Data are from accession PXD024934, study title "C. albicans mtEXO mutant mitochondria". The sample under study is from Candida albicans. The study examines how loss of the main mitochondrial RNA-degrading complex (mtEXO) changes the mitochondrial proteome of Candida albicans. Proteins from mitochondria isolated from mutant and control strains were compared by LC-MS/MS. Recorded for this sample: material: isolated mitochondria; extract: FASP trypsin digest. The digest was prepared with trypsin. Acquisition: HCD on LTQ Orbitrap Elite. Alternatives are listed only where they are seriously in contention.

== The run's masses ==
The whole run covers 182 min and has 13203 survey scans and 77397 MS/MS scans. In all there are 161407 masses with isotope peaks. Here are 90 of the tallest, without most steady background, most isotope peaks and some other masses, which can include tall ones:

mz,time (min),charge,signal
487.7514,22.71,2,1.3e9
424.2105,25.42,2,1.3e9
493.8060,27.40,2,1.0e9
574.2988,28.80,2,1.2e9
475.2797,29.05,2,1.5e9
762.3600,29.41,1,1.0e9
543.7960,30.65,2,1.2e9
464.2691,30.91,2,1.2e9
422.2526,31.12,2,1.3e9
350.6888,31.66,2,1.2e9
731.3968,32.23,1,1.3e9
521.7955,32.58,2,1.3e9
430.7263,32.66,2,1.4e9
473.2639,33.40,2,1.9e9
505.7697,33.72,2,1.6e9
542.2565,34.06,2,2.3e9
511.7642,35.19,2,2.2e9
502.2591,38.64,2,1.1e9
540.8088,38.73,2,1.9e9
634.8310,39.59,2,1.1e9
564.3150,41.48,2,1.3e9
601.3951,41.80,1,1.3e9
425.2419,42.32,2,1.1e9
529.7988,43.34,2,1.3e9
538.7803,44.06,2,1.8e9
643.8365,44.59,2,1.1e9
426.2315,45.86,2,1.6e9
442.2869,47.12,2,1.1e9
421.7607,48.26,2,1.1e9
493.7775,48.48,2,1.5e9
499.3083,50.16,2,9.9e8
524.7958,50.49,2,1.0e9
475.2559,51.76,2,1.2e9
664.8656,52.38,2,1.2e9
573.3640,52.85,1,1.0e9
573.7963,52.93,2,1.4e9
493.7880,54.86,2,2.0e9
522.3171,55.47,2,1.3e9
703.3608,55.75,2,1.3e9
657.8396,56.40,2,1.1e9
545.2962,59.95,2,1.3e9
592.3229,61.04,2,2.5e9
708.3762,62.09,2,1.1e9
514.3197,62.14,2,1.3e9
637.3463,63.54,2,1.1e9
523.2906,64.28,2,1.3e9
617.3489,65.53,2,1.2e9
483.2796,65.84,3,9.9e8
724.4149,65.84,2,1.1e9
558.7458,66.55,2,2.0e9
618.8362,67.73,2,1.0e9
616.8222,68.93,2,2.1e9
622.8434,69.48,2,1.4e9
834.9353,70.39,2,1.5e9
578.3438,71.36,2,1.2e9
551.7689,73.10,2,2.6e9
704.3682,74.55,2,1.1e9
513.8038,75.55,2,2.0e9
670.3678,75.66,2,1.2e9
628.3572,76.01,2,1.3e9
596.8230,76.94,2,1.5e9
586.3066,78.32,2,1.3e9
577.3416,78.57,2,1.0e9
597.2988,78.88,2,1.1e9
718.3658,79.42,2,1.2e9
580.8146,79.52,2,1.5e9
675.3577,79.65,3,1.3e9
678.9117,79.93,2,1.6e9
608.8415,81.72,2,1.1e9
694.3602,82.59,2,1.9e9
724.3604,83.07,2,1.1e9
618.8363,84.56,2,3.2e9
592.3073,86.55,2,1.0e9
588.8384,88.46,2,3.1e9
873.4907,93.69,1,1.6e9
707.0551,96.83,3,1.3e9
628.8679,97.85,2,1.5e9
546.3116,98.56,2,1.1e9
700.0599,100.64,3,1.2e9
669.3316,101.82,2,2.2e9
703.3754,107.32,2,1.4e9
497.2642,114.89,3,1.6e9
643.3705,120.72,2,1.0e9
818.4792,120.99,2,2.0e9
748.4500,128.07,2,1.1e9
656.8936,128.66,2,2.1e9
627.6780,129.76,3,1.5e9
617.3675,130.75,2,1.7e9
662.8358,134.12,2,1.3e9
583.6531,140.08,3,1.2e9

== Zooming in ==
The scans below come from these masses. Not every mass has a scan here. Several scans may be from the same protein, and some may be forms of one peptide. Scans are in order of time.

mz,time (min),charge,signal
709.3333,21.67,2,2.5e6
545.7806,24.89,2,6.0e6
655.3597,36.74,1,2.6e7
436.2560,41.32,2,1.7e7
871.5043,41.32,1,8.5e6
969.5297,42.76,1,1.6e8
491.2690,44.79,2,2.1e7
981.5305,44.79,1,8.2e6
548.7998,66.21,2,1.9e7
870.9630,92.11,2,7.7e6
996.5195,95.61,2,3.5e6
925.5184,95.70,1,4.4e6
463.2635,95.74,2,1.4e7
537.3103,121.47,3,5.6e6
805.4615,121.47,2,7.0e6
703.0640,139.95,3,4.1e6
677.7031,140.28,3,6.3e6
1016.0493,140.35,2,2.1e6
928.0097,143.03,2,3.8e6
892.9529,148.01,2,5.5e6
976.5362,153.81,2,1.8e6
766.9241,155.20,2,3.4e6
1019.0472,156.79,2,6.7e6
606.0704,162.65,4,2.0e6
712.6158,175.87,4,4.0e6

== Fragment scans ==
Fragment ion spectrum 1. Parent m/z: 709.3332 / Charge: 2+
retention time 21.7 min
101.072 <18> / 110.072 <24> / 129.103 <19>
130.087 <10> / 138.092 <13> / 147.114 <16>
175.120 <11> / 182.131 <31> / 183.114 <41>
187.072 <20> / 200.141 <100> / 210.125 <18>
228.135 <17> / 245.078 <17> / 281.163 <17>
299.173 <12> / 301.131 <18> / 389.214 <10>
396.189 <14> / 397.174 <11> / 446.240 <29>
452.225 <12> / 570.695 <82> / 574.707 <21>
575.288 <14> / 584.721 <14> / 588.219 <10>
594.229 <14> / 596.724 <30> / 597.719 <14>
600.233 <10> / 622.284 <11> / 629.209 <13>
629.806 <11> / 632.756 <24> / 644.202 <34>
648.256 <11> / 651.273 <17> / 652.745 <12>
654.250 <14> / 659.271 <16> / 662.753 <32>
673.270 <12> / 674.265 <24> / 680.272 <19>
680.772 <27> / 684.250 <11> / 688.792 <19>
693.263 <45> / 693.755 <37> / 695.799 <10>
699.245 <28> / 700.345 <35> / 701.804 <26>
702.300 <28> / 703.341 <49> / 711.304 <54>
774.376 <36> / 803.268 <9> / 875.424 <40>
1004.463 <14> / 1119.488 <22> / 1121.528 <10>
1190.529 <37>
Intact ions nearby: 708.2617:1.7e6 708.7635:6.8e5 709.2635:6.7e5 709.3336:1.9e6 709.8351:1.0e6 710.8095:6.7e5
Proposed sequence: QVADETAGAEGGNAK (very strong)
From: AMP-dependent synthetase/ligase domain-containing protein (CAALFM_C603430CA, Q5A8P6)
Marked peaks: a1 101.072, y1-H2O 129.103, y1-NH3 130.087, y1 147.114, a2 200.141, b2-H2O 210.125, b2 228.135, b3-H2O 281.163, b3 299.173, y4 389.214, b4-H2O 396.189, b4-NH3 397.174, y5 446.240, y6 575.288, y8 703.341, y9 774.376, y10 875.424, y11 1004.463, y12 1119.488, y13 1190.529

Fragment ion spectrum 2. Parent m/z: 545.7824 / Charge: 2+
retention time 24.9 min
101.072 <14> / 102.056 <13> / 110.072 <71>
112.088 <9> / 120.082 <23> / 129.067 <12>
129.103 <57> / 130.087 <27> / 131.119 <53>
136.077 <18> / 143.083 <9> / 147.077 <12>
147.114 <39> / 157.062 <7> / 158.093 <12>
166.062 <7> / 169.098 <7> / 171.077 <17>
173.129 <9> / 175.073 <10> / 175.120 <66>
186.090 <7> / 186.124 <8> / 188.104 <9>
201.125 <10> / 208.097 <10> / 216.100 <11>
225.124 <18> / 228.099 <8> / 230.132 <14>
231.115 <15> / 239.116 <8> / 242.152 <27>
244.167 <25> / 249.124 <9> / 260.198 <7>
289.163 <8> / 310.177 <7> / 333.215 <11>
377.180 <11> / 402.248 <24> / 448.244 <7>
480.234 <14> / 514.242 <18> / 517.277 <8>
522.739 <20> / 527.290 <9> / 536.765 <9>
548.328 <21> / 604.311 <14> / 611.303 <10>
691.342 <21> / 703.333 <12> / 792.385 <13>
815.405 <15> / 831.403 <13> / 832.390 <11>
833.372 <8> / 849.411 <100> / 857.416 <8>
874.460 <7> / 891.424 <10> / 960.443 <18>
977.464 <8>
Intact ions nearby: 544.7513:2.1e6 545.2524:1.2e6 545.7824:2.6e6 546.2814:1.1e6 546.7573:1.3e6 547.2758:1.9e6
Proposed sequence: LQGTSSDLNR (very strong)
From: ENTH domain-containing protein (CAALFM_C400590CA, A0A1D8PL36)
Marked peaks: immonium Q 101.072, immonium R-NH3 112.088, y1-NH3 158.093, y1 175.120, b2-NH3 225.124, b2 242.152, y2 289.163, y3 402.248, y9-H2O^2 480.234, y4 517.277, y5 604.311, y6 691.342, y7 792.385, y8-H2O 831.403, y8-NH3 832.390, y8 849.411, y9-NH3 960.443, y9 977.464

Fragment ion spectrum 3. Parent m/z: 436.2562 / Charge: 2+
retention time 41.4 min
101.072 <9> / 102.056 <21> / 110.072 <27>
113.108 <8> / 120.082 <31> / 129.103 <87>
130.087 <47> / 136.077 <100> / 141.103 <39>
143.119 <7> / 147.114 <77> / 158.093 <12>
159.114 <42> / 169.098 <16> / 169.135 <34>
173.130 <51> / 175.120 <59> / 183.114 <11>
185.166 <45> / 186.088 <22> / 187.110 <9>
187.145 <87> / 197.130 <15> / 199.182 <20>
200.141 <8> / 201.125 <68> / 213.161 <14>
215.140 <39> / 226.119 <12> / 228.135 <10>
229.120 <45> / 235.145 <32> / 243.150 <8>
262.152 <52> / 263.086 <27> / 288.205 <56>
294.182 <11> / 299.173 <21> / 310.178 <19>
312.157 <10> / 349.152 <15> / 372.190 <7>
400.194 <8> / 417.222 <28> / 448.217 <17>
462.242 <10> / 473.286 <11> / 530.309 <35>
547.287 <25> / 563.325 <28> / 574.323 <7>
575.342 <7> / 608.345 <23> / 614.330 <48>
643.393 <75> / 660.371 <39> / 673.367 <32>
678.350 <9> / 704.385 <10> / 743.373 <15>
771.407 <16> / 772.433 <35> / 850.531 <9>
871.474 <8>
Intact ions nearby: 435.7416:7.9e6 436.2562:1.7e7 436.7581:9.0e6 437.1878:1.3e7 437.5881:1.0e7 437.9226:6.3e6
Proposed sequence: VELLNQR (very strong)
From: DUF155 domain-containing protein (CAALFM_C301190CA, A0A1D8PJ57)
Marked peaks: immonium Q 101.072, immonium E 102.056, y1-NH3 158.093, y1 175.120, a2 201.125, b2 229.120, y3-NH3 400.194, y3 417.222, y4 530.309, y5 643.393, y6 772.433

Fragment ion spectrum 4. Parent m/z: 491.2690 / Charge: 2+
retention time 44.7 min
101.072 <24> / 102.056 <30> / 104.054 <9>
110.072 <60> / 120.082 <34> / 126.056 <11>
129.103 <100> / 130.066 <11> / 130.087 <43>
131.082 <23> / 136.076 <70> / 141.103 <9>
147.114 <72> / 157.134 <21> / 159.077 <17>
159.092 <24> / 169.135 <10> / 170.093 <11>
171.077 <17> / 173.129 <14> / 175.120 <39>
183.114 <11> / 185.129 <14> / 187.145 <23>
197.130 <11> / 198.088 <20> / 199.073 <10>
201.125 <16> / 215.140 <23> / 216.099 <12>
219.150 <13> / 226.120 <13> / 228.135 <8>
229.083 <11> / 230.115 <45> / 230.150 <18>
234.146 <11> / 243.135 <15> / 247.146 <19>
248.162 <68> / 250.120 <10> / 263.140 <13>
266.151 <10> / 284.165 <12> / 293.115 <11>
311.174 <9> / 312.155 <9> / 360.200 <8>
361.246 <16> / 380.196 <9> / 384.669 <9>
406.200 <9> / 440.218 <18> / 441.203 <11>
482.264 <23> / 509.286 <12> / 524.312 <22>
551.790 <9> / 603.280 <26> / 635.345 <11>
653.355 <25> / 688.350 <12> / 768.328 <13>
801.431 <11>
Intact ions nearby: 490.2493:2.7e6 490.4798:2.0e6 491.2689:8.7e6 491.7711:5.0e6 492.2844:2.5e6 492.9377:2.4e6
Proposed sequence: QSIEYITK (very strong)
From: Arp9p (ARP9, Q5A9X7)
Marked peaks: a1 101.072, immonium E 102.056, y1-H2O 129.103, y1-NH3 130.087, immonium Y 136.076, y1 147.114, b2-H2O 198.088, b2-NH3 199.073, b2 216.099, y2-H2O 230.150, y2 248.162, b3-H2O 311.174, b3-NH3 312.155, y3 361.246, internal-IEY 406.200, b4-H2O 440.218, b4-NH3 441.203, precursor-H2O^2 482.264, y4 524.312, b5-H2O 603.280, y5-H2O 635.345, y5 653.355

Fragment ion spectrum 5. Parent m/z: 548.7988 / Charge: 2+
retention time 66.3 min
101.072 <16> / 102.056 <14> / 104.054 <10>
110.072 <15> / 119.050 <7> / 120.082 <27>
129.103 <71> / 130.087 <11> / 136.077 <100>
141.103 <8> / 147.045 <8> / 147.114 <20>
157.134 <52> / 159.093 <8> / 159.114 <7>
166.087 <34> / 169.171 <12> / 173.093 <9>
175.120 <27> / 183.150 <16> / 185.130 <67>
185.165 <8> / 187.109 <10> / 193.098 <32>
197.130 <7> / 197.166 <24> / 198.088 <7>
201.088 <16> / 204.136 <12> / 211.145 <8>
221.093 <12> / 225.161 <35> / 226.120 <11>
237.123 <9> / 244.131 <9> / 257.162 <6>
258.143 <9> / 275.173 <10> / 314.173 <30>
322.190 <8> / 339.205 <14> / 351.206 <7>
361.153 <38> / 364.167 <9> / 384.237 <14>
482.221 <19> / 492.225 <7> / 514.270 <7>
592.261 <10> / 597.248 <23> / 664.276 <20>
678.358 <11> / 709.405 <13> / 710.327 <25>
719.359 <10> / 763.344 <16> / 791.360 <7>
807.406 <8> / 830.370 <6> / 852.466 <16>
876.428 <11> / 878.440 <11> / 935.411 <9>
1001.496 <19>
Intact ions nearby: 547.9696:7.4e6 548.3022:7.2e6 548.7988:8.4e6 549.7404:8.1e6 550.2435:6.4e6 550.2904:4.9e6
Proposed sequence: not identified

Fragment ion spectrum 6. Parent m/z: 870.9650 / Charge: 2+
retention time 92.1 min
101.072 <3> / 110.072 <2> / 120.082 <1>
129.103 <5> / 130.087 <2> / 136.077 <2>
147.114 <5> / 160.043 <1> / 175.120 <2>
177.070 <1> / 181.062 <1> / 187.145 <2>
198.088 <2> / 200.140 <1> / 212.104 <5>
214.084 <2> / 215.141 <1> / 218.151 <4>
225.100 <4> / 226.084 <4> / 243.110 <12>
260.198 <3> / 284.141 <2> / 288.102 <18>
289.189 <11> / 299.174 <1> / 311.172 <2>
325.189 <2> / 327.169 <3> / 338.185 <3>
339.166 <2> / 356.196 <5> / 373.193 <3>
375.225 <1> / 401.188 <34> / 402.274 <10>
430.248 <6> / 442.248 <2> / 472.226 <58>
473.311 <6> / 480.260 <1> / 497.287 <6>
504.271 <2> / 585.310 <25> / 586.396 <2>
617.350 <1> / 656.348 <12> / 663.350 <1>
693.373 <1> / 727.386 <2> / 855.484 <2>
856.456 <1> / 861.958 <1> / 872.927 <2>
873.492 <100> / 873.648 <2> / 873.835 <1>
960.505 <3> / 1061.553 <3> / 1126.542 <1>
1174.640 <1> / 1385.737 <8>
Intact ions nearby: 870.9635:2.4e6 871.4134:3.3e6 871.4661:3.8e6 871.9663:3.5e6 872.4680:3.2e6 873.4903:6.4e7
Proposed sequence: QNLPNLTSQQIEDLK (very strong)
From: Arp9p (ARP9, Q5A9X7)
Marked peaks: a1 101.072, y1-H2O 129.103, y1-NH3 130.087, y1 147.114, b2-H2O 225.100, b2-NH3 226.084, b2 243.110, y2 260.198, b3-H2O 338.185, b3-NH3 339.166, b3 356.196, y3 375.225, y4 504.271, y5 617.350, b6-NH3 663.350, y12^2 693.373, precursor-H2O^2 861.958, y8 960.505, y9 1061.553, y10 1174.640, y12 1385.737

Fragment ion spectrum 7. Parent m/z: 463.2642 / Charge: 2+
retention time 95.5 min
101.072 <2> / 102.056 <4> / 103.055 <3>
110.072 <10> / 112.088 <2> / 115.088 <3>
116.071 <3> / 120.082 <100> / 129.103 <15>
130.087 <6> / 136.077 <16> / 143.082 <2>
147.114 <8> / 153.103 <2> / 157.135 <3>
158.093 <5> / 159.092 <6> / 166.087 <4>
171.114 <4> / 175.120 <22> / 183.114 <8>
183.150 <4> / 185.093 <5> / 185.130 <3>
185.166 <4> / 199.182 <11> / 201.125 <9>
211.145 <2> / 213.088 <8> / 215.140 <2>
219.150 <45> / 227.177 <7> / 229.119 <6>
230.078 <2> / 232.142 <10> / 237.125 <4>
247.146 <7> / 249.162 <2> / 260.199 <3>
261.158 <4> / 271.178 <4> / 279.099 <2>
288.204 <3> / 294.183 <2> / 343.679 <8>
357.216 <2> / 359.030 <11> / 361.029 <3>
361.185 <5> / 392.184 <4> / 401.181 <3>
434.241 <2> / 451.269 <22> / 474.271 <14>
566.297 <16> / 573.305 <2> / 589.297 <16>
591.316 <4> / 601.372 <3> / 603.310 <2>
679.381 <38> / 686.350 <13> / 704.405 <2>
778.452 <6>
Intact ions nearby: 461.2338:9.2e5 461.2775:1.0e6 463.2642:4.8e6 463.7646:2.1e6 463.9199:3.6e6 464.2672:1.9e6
Proposed sequence: FVIDYLR (very strong)
From: ENTH domain-containing protein (CAALFM_C400590CA, A0A1D8PL36)
Marked peaks: immonium R-NH3 112.088, immonium F 120.082, immonium Y 136.077, y1-NH3 158.093, y1 175.120, internal-ID-CO 201.125, a2 219.150, internal-ID 229.119, b2 247.146, y2-NH3 271.178, internal-DY 279.099, y2 288.204, internal-IDY 392.184, y3-NH3 434.241, y3 451.269, y4 566.297, y5 679.381, y6 778.452

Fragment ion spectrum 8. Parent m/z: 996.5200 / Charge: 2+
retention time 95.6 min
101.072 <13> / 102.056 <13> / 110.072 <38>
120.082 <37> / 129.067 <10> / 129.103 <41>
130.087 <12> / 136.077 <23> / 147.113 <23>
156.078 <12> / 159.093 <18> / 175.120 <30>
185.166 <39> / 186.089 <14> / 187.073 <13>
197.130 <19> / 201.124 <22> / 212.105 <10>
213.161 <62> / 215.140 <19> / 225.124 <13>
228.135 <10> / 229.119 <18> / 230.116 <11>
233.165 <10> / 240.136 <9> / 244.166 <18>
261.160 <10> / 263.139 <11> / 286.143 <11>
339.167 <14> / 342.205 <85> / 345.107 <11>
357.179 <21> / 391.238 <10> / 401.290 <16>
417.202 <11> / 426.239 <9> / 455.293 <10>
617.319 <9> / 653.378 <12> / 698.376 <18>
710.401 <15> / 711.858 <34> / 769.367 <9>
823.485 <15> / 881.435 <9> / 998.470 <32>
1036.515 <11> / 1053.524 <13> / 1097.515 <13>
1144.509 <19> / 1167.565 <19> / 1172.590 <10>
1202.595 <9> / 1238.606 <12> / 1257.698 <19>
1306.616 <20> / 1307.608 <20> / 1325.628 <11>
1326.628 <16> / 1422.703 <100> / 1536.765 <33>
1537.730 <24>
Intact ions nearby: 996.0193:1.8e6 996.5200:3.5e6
Proposed sequence: IVEINPSANDDIGHDLLR at M+1 (strong)
From: AMP-dependent synthetase/ligase domain-containing protein (CAALFM_C603430CA, Q5A8P6)
Marked peaks: immonium E 102.056, immonium H 110.072, y1 175.120, a2 185.166, internal-AN 186.089, internal-VE-CO 201.124, internal-NP 212.105, b2 213.161, internal-IN 228.135, internal-VE 229.119, internal-DIG 286.143, internal-EIN-H2O 339.167, b3 342.205, internal-NDD 345.107, internal-EIN 357.179, y3 401.290, b4 455.293, y5 653.378, y6 710.401, y13^2 711.858, y7 823.485, y16-NH3^2 881.435, b10-NH3 1036.515, b10 1053.524, y11 1238.606, y13 1422.703, y14 1536.765

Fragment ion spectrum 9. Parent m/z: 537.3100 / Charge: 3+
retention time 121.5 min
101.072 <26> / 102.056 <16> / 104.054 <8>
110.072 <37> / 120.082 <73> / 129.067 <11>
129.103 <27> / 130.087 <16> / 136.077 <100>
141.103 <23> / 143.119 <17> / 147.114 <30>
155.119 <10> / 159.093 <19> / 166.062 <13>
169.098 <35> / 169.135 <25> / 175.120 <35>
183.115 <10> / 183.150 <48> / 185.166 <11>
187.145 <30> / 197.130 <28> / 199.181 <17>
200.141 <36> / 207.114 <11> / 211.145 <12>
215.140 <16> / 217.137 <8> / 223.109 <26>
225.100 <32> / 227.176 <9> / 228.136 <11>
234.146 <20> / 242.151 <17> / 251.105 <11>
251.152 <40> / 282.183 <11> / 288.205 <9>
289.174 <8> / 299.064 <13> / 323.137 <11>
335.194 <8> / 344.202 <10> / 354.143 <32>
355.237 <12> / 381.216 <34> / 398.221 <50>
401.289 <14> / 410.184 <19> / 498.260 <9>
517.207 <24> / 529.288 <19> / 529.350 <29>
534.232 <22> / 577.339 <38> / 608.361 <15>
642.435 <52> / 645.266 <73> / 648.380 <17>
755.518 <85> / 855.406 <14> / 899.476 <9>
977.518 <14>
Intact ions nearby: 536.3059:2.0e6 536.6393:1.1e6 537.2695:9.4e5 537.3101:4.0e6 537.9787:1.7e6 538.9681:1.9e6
Proposed sequence: SHEYQPIILQLIR (very strong)
From: Uncharacterized protein (CAALFM_CR03470WA, Q59ZZ8)
Marked peaks: immonium Q 101.072, immonium E 102.056, immonium H 110.072, immonium Y 136.077, y1 175.120, b2 225.100, y2 288.205, b5^2 323.137, b3 354.143, internal-ILQ 355.237, y3 401.289, b4 517.207, y4 529.350, y5 642.435, b5 645.266, y6 755.518, b7 855.406

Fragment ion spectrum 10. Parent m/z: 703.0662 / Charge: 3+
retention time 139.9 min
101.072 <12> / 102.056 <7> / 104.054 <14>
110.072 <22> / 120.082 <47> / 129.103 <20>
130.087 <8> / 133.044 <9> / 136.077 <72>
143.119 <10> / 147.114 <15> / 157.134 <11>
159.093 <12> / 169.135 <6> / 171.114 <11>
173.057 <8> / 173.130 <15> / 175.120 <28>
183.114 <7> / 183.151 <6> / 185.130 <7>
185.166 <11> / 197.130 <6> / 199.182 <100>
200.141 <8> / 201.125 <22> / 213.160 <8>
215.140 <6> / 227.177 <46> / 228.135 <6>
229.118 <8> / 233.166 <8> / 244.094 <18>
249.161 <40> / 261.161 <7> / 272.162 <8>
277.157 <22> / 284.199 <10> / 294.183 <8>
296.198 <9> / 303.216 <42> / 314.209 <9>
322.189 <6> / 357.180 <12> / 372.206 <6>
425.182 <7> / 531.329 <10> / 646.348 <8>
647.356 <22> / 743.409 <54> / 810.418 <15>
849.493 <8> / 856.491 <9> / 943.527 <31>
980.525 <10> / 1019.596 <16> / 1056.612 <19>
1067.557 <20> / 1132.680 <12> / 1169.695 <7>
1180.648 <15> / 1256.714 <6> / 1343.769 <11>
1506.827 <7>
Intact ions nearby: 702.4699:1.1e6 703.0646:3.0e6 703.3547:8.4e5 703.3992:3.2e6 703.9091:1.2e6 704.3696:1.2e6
Proposed sequence: LISSSIYSSLLSIPDIDKR (very strong)
From: Arp9p (ARP9, Q5A9X7)
Marked peaks: immonium Y 136.077, internal-IS-CO 173.130, y1 175.120, internal-IS-H2O 183.114, a2 199.182, internal-IS 201.125, b2 227.177, internal-DI 229.118, internal-IY-CO 249.161, internal-IY 277.157, b3-H2O 296.198, y2 303.216, b3 314.209, y6^2 372.206, y4 531.329, y6 743.409, y7 856.491, y8 943.527, y9 1056.612, y10 1169.695, y12 1343.769, y13 1506.827

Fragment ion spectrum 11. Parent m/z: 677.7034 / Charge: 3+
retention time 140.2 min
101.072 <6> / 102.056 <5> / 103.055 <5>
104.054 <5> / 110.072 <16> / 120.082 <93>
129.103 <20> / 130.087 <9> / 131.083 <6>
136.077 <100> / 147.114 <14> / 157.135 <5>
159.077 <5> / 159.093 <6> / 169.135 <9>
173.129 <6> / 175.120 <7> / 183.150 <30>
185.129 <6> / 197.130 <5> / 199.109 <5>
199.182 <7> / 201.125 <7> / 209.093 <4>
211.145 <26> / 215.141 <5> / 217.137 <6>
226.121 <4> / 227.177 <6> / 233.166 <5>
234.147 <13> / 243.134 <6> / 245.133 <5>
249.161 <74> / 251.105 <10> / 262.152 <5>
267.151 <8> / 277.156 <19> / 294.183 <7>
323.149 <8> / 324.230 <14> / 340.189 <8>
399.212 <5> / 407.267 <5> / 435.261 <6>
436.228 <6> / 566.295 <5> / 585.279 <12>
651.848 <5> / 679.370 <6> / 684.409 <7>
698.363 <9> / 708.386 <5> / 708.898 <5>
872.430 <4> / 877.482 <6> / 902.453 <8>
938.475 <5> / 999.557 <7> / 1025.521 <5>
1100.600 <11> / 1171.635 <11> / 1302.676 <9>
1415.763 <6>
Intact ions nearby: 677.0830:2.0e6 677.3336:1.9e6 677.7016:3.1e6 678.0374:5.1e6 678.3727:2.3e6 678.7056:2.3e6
Proposed sequence: YIEPILMATSLDHSLISK (very strong)
From: ENTH domain-containing protein (CAALFM_C400590CA, A0A1D8PL36)
Marked peaks: immonium E 102.056, immonium M 104.054, immonium H 110.072, y1-H2O 129.103, y1-NH3 130.087, immonium Y 136.077, y1 147.114, internal-SL-CO 173.129, internal-PI-CO 183.150, internal-IL-CO 199.182, internal-SL 201.125, internal-PI 211.145, internal-IE-CO 215.141, internal-LM-CO 217.137, internal-IL 227.177, y2 234.147, internal-IE 243.134, internal-LM 245.133, a2 249.161, b2 277.156, internal-PIL 324.230, internal-IEP 340.189, y12^2 651.848, y6 684.409, y13^2 708.386, y9 999.557, y10 1100.600, y11 1171.635, y12 1302.676, y13 1415.763

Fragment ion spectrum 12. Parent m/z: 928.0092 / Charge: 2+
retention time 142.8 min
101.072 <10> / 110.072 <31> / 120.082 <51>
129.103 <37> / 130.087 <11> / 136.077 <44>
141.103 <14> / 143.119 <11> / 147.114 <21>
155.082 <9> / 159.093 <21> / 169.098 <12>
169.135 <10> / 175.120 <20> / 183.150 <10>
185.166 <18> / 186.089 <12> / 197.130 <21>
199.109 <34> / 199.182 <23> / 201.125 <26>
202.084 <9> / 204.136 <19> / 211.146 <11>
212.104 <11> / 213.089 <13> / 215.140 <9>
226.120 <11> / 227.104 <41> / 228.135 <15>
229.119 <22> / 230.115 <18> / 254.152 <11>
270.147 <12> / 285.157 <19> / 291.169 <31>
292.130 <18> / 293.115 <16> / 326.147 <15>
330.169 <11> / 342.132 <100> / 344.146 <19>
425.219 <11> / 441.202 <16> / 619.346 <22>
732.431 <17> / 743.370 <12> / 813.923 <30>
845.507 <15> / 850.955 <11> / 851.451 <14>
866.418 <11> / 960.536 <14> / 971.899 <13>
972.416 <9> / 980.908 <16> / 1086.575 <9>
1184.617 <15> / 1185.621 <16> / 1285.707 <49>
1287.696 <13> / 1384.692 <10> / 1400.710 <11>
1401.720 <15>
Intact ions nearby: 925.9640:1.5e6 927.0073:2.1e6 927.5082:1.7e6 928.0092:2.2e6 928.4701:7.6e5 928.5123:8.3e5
Proposed sequence: LLPEDPDLDIINTLSGK at M+2 (very strong)
From: DUF155 domain-containing protein (CAALFM_C301190CA, A0A1D8PJ57)
Marked peaks: y1-H2O 129.103, y1-NH3 130.087, y1 147.114, a2 199.182, y2 204.136, y3 291.169, internal-PED 342.132, internal-DLD 344.146, internal-DPDL 441.202, y6 619.346, y7 732.431, y15^2 813.923, y8 845.507, y9 960.536, y12 1285.707

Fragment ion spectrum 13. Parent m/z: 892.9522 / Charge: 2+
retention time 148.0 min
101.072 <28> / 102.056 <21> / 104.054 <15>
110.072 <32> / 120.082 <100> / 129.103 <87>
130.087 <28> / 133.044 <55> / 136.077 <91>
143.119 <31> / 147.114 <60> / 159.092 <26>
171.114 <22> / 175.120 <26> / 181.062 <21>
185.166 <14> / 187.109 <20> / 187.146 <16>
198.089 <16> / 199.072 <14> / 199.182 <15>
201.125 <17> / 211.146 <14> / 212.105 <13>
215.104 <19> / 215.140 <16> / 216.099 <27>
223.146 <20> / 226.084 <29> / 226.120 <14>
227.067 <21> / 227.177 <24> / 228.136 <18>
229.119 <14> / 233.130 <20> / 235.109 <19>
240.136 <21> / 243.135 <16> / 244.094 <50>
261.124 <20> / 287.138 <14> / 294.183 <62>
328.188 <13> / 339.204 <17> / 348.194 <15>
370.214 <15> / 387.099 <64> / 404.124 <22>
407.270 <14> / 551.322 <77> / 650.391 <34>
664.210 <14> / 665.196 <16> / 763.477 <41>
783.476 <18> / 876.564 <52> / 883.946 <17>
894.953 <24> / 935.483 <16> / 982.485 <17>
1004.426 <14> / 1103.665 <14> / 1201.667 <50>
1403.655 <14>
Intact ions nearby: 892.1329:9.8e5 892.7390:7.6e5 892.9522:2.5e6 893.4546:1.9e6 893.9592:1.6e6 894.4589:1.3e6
Proposed sequence: QDC[+57.0215]YDNIILVGSIFK (very strong)
From: Arp9p (ARP9, Q5A9X7)
Marked peaks: a1 101.072, immonium F 120.082, y1-H2O 129.103, y1-NH3 130.087, immonium C(cam) 133.044, immonium Y 136.077, y1 147.114, internal-II-CO 199.182, internal-SI 201.125, a2 216.099, b2-H2O 226.084, b2-NH3 227.067, internal-II 227.177, internal-NI 228.136, b2 244.094, y2 294.183, internal-SIF 348.194, b3-NH3 387.099, b3 404.124, y3 407.270, y5 551.322, y6 650.391, b5-H2O 664.210, b5-NH3 665.196, y7 763.477, y8 876.564, precursor-H2O^2 883.946, b8-H2O 1004.426

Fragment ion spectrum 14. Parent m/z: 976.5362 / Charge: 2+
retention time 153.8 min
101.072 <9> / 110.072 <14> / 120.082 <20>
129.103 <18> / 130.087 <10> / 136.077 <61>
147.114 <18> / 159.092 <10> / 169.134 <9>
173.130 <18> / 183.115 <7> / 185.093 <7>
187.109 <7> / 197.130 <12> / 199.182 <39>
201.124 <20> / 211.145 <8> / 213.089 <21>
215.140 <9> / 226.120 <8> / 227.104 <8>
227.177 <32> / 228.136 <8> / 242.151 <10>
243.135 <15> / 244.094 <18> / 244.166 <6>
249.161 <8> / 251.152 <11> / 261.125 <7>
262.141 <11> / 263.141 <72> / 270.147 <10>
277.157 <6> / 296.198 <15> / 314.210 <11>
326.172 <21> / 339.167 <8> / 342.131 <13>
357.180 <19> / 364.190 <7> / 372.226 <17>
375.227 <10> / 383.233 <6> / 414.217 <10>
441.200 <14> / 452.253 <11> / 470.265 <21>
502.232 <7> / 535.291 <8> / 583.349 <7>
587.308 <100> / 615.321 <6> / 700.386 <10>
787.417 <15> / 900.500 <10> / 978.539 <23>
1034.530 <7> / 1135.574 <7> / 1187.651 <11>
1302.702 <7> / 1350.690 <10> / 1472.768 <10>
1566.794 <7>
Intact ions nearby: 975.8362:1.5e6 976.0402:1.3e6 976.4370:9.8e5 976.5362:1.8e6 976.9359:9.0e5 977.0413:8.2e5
Proposed sequence: LISSSIYSSLLSIPDIDK at M+1 (very strong)
From: Arp9p (ARP9, Q5A9X7)
Marked peaks: y1-H2O 129.103, y1-NH3 130.087, immonium Y 136.077, y1 147.114, internal-IS-CO 173.130, internal-IS-H2O 183.115, internal-PD-CO 185.093, a2 199.182, internal-IS 201.124, internal-IP 211.145, internal-PD 213.089, b2 227.177, internal-IY-CO 249.161, y2 262.141, internal-IY 277.157, b3-H2O 296.198, b3 314.210, internal-IPD 326.172, internal-SIY 364.190, y3 375.227, b4-H2O 383.233, internal-PDID 441.200, b5-H2O 470.265, b6-H2O 583.349, y5 587.308, y6 700.386, y7 787.417, y8 900.500, y11 1187.651

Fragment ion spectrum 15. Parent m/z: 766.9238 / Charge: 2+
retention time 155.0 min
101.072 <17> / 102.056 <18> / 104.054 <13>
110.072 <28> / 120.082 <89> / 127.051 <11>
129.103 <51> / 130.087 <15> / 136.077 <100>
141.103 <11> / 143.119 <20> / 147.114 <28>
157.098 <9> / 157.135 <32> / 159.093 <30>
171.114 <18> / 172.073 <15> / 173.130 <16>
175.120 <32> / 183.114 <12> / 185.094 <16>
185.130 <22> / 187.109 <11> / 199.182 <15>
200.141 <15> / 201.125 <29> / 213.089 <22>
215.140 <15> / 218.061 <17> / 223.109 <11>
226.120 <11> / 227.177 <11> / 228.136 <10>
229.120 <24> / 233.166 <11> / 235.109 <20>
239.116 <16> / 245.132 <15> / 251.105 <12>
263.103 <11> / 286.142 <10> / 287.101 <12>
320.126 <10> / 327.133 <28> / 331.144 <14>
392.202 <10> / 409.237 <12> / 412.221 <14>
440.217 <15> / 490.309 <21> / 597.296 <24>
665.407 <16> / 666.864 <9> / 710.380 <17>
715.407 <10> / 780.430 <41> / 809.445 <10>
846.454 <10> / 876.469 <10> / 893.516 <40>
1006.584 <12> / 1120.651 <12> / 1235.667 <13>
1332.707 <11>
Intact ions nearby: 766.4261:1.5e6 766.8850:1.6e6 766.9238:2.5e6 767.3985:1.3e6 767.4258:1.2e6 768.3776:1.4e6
Proposed sequence: ISPDNLIDILTYR (very strong)
From: AMP-dependent synthetase/ligase domain-containing protein (CAALFM_C603430CA, Q5A8P6)
Marked peaks: immonium Y 136.077, a2 173.130, y1 175.120, b2-H2O 183.114, b2 201.125, internal-PDN 327.133, internal-PDNL 440.217, y5 665.407, y11^2 666.864, y12^2 710.380, y6 780.430, y7 893.516, y8 1006.584, y9 1120.651, y10 1235.667, y11 1332.707

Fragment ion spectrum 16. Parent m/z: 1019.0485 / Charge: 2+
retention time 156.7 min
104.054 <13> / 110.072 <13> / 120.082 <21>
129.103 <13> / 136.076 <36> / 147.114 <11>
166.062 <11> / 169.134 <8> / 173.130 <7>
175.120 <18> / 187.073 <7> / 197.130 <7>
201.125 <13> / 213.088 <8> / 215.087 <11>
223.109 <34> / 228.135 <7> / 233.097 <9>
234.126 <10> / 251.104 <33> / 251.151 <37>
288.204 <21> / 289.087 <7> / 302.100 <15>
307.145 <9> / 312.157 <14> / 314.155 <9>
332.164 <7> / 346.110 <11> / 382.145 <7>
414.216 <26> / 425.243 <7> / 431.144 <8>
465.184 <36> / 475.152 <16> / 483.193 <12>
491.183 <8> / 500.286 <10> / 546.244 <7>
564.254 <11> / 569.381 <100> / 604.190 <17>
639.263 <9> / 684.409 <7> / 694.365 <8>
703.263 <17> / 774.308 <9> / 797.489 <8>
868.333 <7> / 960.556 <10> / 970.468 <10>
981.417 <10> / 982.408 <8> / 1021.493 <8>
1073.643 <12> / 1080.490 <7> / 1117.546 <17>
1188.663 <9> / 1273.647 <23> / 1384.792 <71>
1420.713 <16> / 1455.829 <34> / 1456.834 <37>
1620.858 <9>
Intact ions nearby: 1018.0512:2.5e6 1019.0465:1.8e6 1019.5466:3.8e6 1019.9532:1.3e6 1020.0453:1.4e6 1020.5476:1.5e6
Proposed sequence: SYMTVAPVDLYLDPIALR (very strong)
From: AMP-dependent synthetase/ligase domain-containing protein (CAALFM_C603430CA, Q5A8P6)
Marked peaks: immonium M 104.054, immonium Y 136.076, internal-PV-CO 169.134, internal-TV-CO 173.130, y1 175.120, internal-PV 197.130, internal-TV 201.125, internal-DP 213.088, a2 223.109, b2-H2O 233.097, b2 251.104, y2 288.204, internal-PVD 312.157, internal-MTV-H2O 314.155, internal-MTV 332.164, b3 382.145, internal-PVDL 425.243, b4-H2O 465.184, b4 483.193, b5-H2O 564.254, y5 569.381, y6 684.409, y7 797.489, y8 960.556, y9 1073.643, y10 1188.663, y12 1384.792, y13 1455.829, y13 13C 1456.834

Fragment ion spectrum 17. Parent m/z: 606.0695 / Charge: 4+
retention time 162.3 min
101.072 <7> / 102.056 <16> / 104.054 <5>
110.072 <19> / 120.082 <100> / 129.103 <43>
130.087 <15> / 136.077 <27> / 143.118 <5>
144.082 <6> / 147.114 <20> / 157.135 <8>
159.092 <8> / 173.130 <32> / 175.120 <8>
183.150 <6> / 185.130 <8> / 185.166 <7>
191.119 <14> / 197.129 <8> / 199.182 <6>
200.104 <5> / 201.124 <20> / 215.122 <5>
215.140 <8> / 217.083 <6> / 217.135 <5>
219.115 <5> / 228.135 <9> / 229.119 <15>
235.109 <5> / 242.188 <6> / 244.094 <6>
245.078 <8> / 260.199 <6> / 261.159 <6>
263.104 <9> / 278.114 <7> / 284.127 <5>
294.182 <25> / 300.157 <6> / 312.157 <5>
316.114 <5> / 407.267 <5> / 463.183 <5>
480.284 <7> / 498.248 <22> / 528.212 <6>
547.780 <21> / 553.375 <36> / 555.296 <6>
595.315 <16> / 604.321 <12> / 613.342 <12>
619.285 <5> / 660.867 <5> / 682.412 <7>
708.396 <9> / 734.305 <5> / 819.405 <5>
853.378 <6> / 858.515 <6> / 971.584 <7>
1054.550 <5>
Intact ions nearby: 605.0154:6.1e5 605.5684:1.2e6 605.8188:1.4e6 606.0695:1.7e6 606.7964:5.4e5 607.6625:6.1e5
Proposed sequence: no peptide assigned

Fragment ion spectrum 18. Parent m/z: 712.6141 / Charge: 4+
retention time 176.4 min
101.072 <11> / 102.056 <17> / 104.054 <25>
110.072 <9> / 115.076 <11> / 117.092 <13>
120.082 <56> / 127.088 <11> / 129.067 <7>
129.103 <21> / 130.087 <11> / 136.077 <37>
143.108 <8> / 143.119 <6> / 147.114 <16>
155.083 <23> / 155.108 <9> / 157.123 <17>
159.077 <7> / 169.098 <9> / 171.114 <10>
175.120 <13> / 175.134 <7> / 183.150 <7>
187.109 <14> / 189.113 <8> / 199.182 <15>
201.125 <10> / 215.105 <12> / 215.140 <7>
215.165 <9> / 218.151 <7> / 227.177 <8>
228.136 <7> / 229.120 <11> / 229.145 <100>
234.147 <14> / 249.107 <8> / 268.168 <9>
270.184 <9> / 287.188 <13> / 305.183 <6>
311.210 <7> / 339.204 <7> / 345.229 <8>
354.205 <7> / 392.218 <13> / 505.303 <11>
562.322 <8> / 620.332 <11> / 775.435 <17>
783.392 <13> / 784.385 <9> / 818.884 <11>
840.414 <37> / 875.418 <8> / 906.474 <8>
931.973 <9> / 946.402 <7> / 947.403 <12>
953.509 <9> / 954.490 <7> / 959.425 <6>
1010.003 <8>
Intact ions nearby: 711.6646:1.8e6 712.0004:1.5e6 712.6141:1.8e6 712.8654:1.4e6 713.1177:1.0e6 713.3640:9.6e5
Proposed sequence: not identified

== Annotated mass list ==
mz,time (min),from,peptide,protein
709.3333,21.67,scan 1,QVADETAGAEGGNAK,AMP-dependent synthetase/ligase domain-containing protein (Q5A8P6)
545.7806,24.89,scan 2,LQGTSSDLNR,ENTH domain-containing protein (A0A1D8PL36)
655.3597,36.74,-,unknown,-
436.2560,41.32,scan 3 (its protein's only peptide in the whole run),VELLNQR,DUF155 domain-containing protein (A0A1D8PJ57) (rests on one peptide)
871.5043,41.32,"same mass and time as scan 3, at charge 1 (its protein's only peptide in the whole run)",VELLNQR,DUF155 domain-containing protein (A0A1D8PJ57) (rests on one peptide)
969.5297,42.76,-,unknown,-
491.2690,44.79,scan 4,QSIEYITK,ARP9
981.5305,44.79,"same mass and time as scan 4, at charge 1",QSIEYITK,ARP9
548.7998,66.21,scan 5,unknown,-
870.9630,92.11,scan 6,QNLPNLTSQQIEDLK,ARP9
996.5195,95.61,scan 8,IVEINPSANDDIGHDLLR at M+1,AMP-dependent synthetase/ligase domain-containing protein (Q5A8P6)
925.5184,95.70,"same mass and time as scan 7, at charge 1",FVIDYLR,ENTH domain-containing protein (A0A1D8PL36)
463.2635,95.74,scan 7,FVIDYLR,ENTH domain-containing protein (A0A1D8PL36)
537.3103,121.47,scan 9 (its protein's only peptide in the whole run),SHEYQPIILQLIR,Uncharacterized protein (Q59ZZ8) (rests on one peptide)
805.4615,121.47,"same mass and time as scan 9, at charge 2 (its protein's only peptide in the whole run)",SHEYQPIILQLIR,Uncharacterized protein (Q59ZZ8) (rests on one peptide)
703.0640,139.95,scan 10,LISSSIYSSLLSIPDIDKR,ARP9
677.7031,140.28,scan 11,YIEPILMATSLDHSLISK,ENTH domain-containing protein (A0A1D8PL36)
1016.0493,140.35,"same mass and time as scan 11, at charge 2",YIEPILMATSLDHSLISK,ENTH domain-containing protein (A0A1D8PL36)
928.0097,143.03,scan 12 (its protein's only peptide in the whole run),LLPEDPDLDIINTLSGK at M+2,DUF155 domain-containing protein (A0A1D8PJ57) (rests on one peptide)
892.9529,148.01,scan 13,QDC[+57.0215]YDNIILVGSIFK,ARP9
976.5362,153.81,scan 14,LISSSIYSSLLSIPDIDK at M+1,ARP9
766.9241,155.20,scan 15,ISPDNLIDILTYR,AMP-dependent synthetase/ligase domain-containing protein (Q5A8P6)
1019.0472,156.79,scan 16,SYMTVAPVDLYLDPIALR,AMP-dependent synthetase/ligase domain-containing protein (Q5A8P6)
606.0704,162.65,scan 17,unknown,-
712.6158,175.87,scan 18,unknown,-

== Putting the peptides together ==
- Scans 1, 8, 15 and 16: 4 peptides of AMP-dependent synthetase/ligase domain-containing protein (CAALFM_C603430CA, Q5A8P6). These scans cover residues 151-163, 565-582, 747-761 and 1248-1265 of its 1600 residues.
- Scans 2, 7 and 11: 3 peptides of ENTH domain-containing protein (CAALFM_C400590CA, A0A1D8PL36). These scans cover residues 23-40, 244-250 and 334-343 of its 668 residues.
- Scans 3 and 12: 2 peptides of DUF155 domain-containing protein (CAALFM_C301190CA, A0A1D8PJ57). These scans cover residues 98-114 and 419-425 of its 474 residues.
- Scans 4, 6, 10, 13 and 14: 5 peptides of Arp9p (ARP9, Q5A9X7). These scans cover residues 113-120, 192-206 and 309-342 of its 484 residues.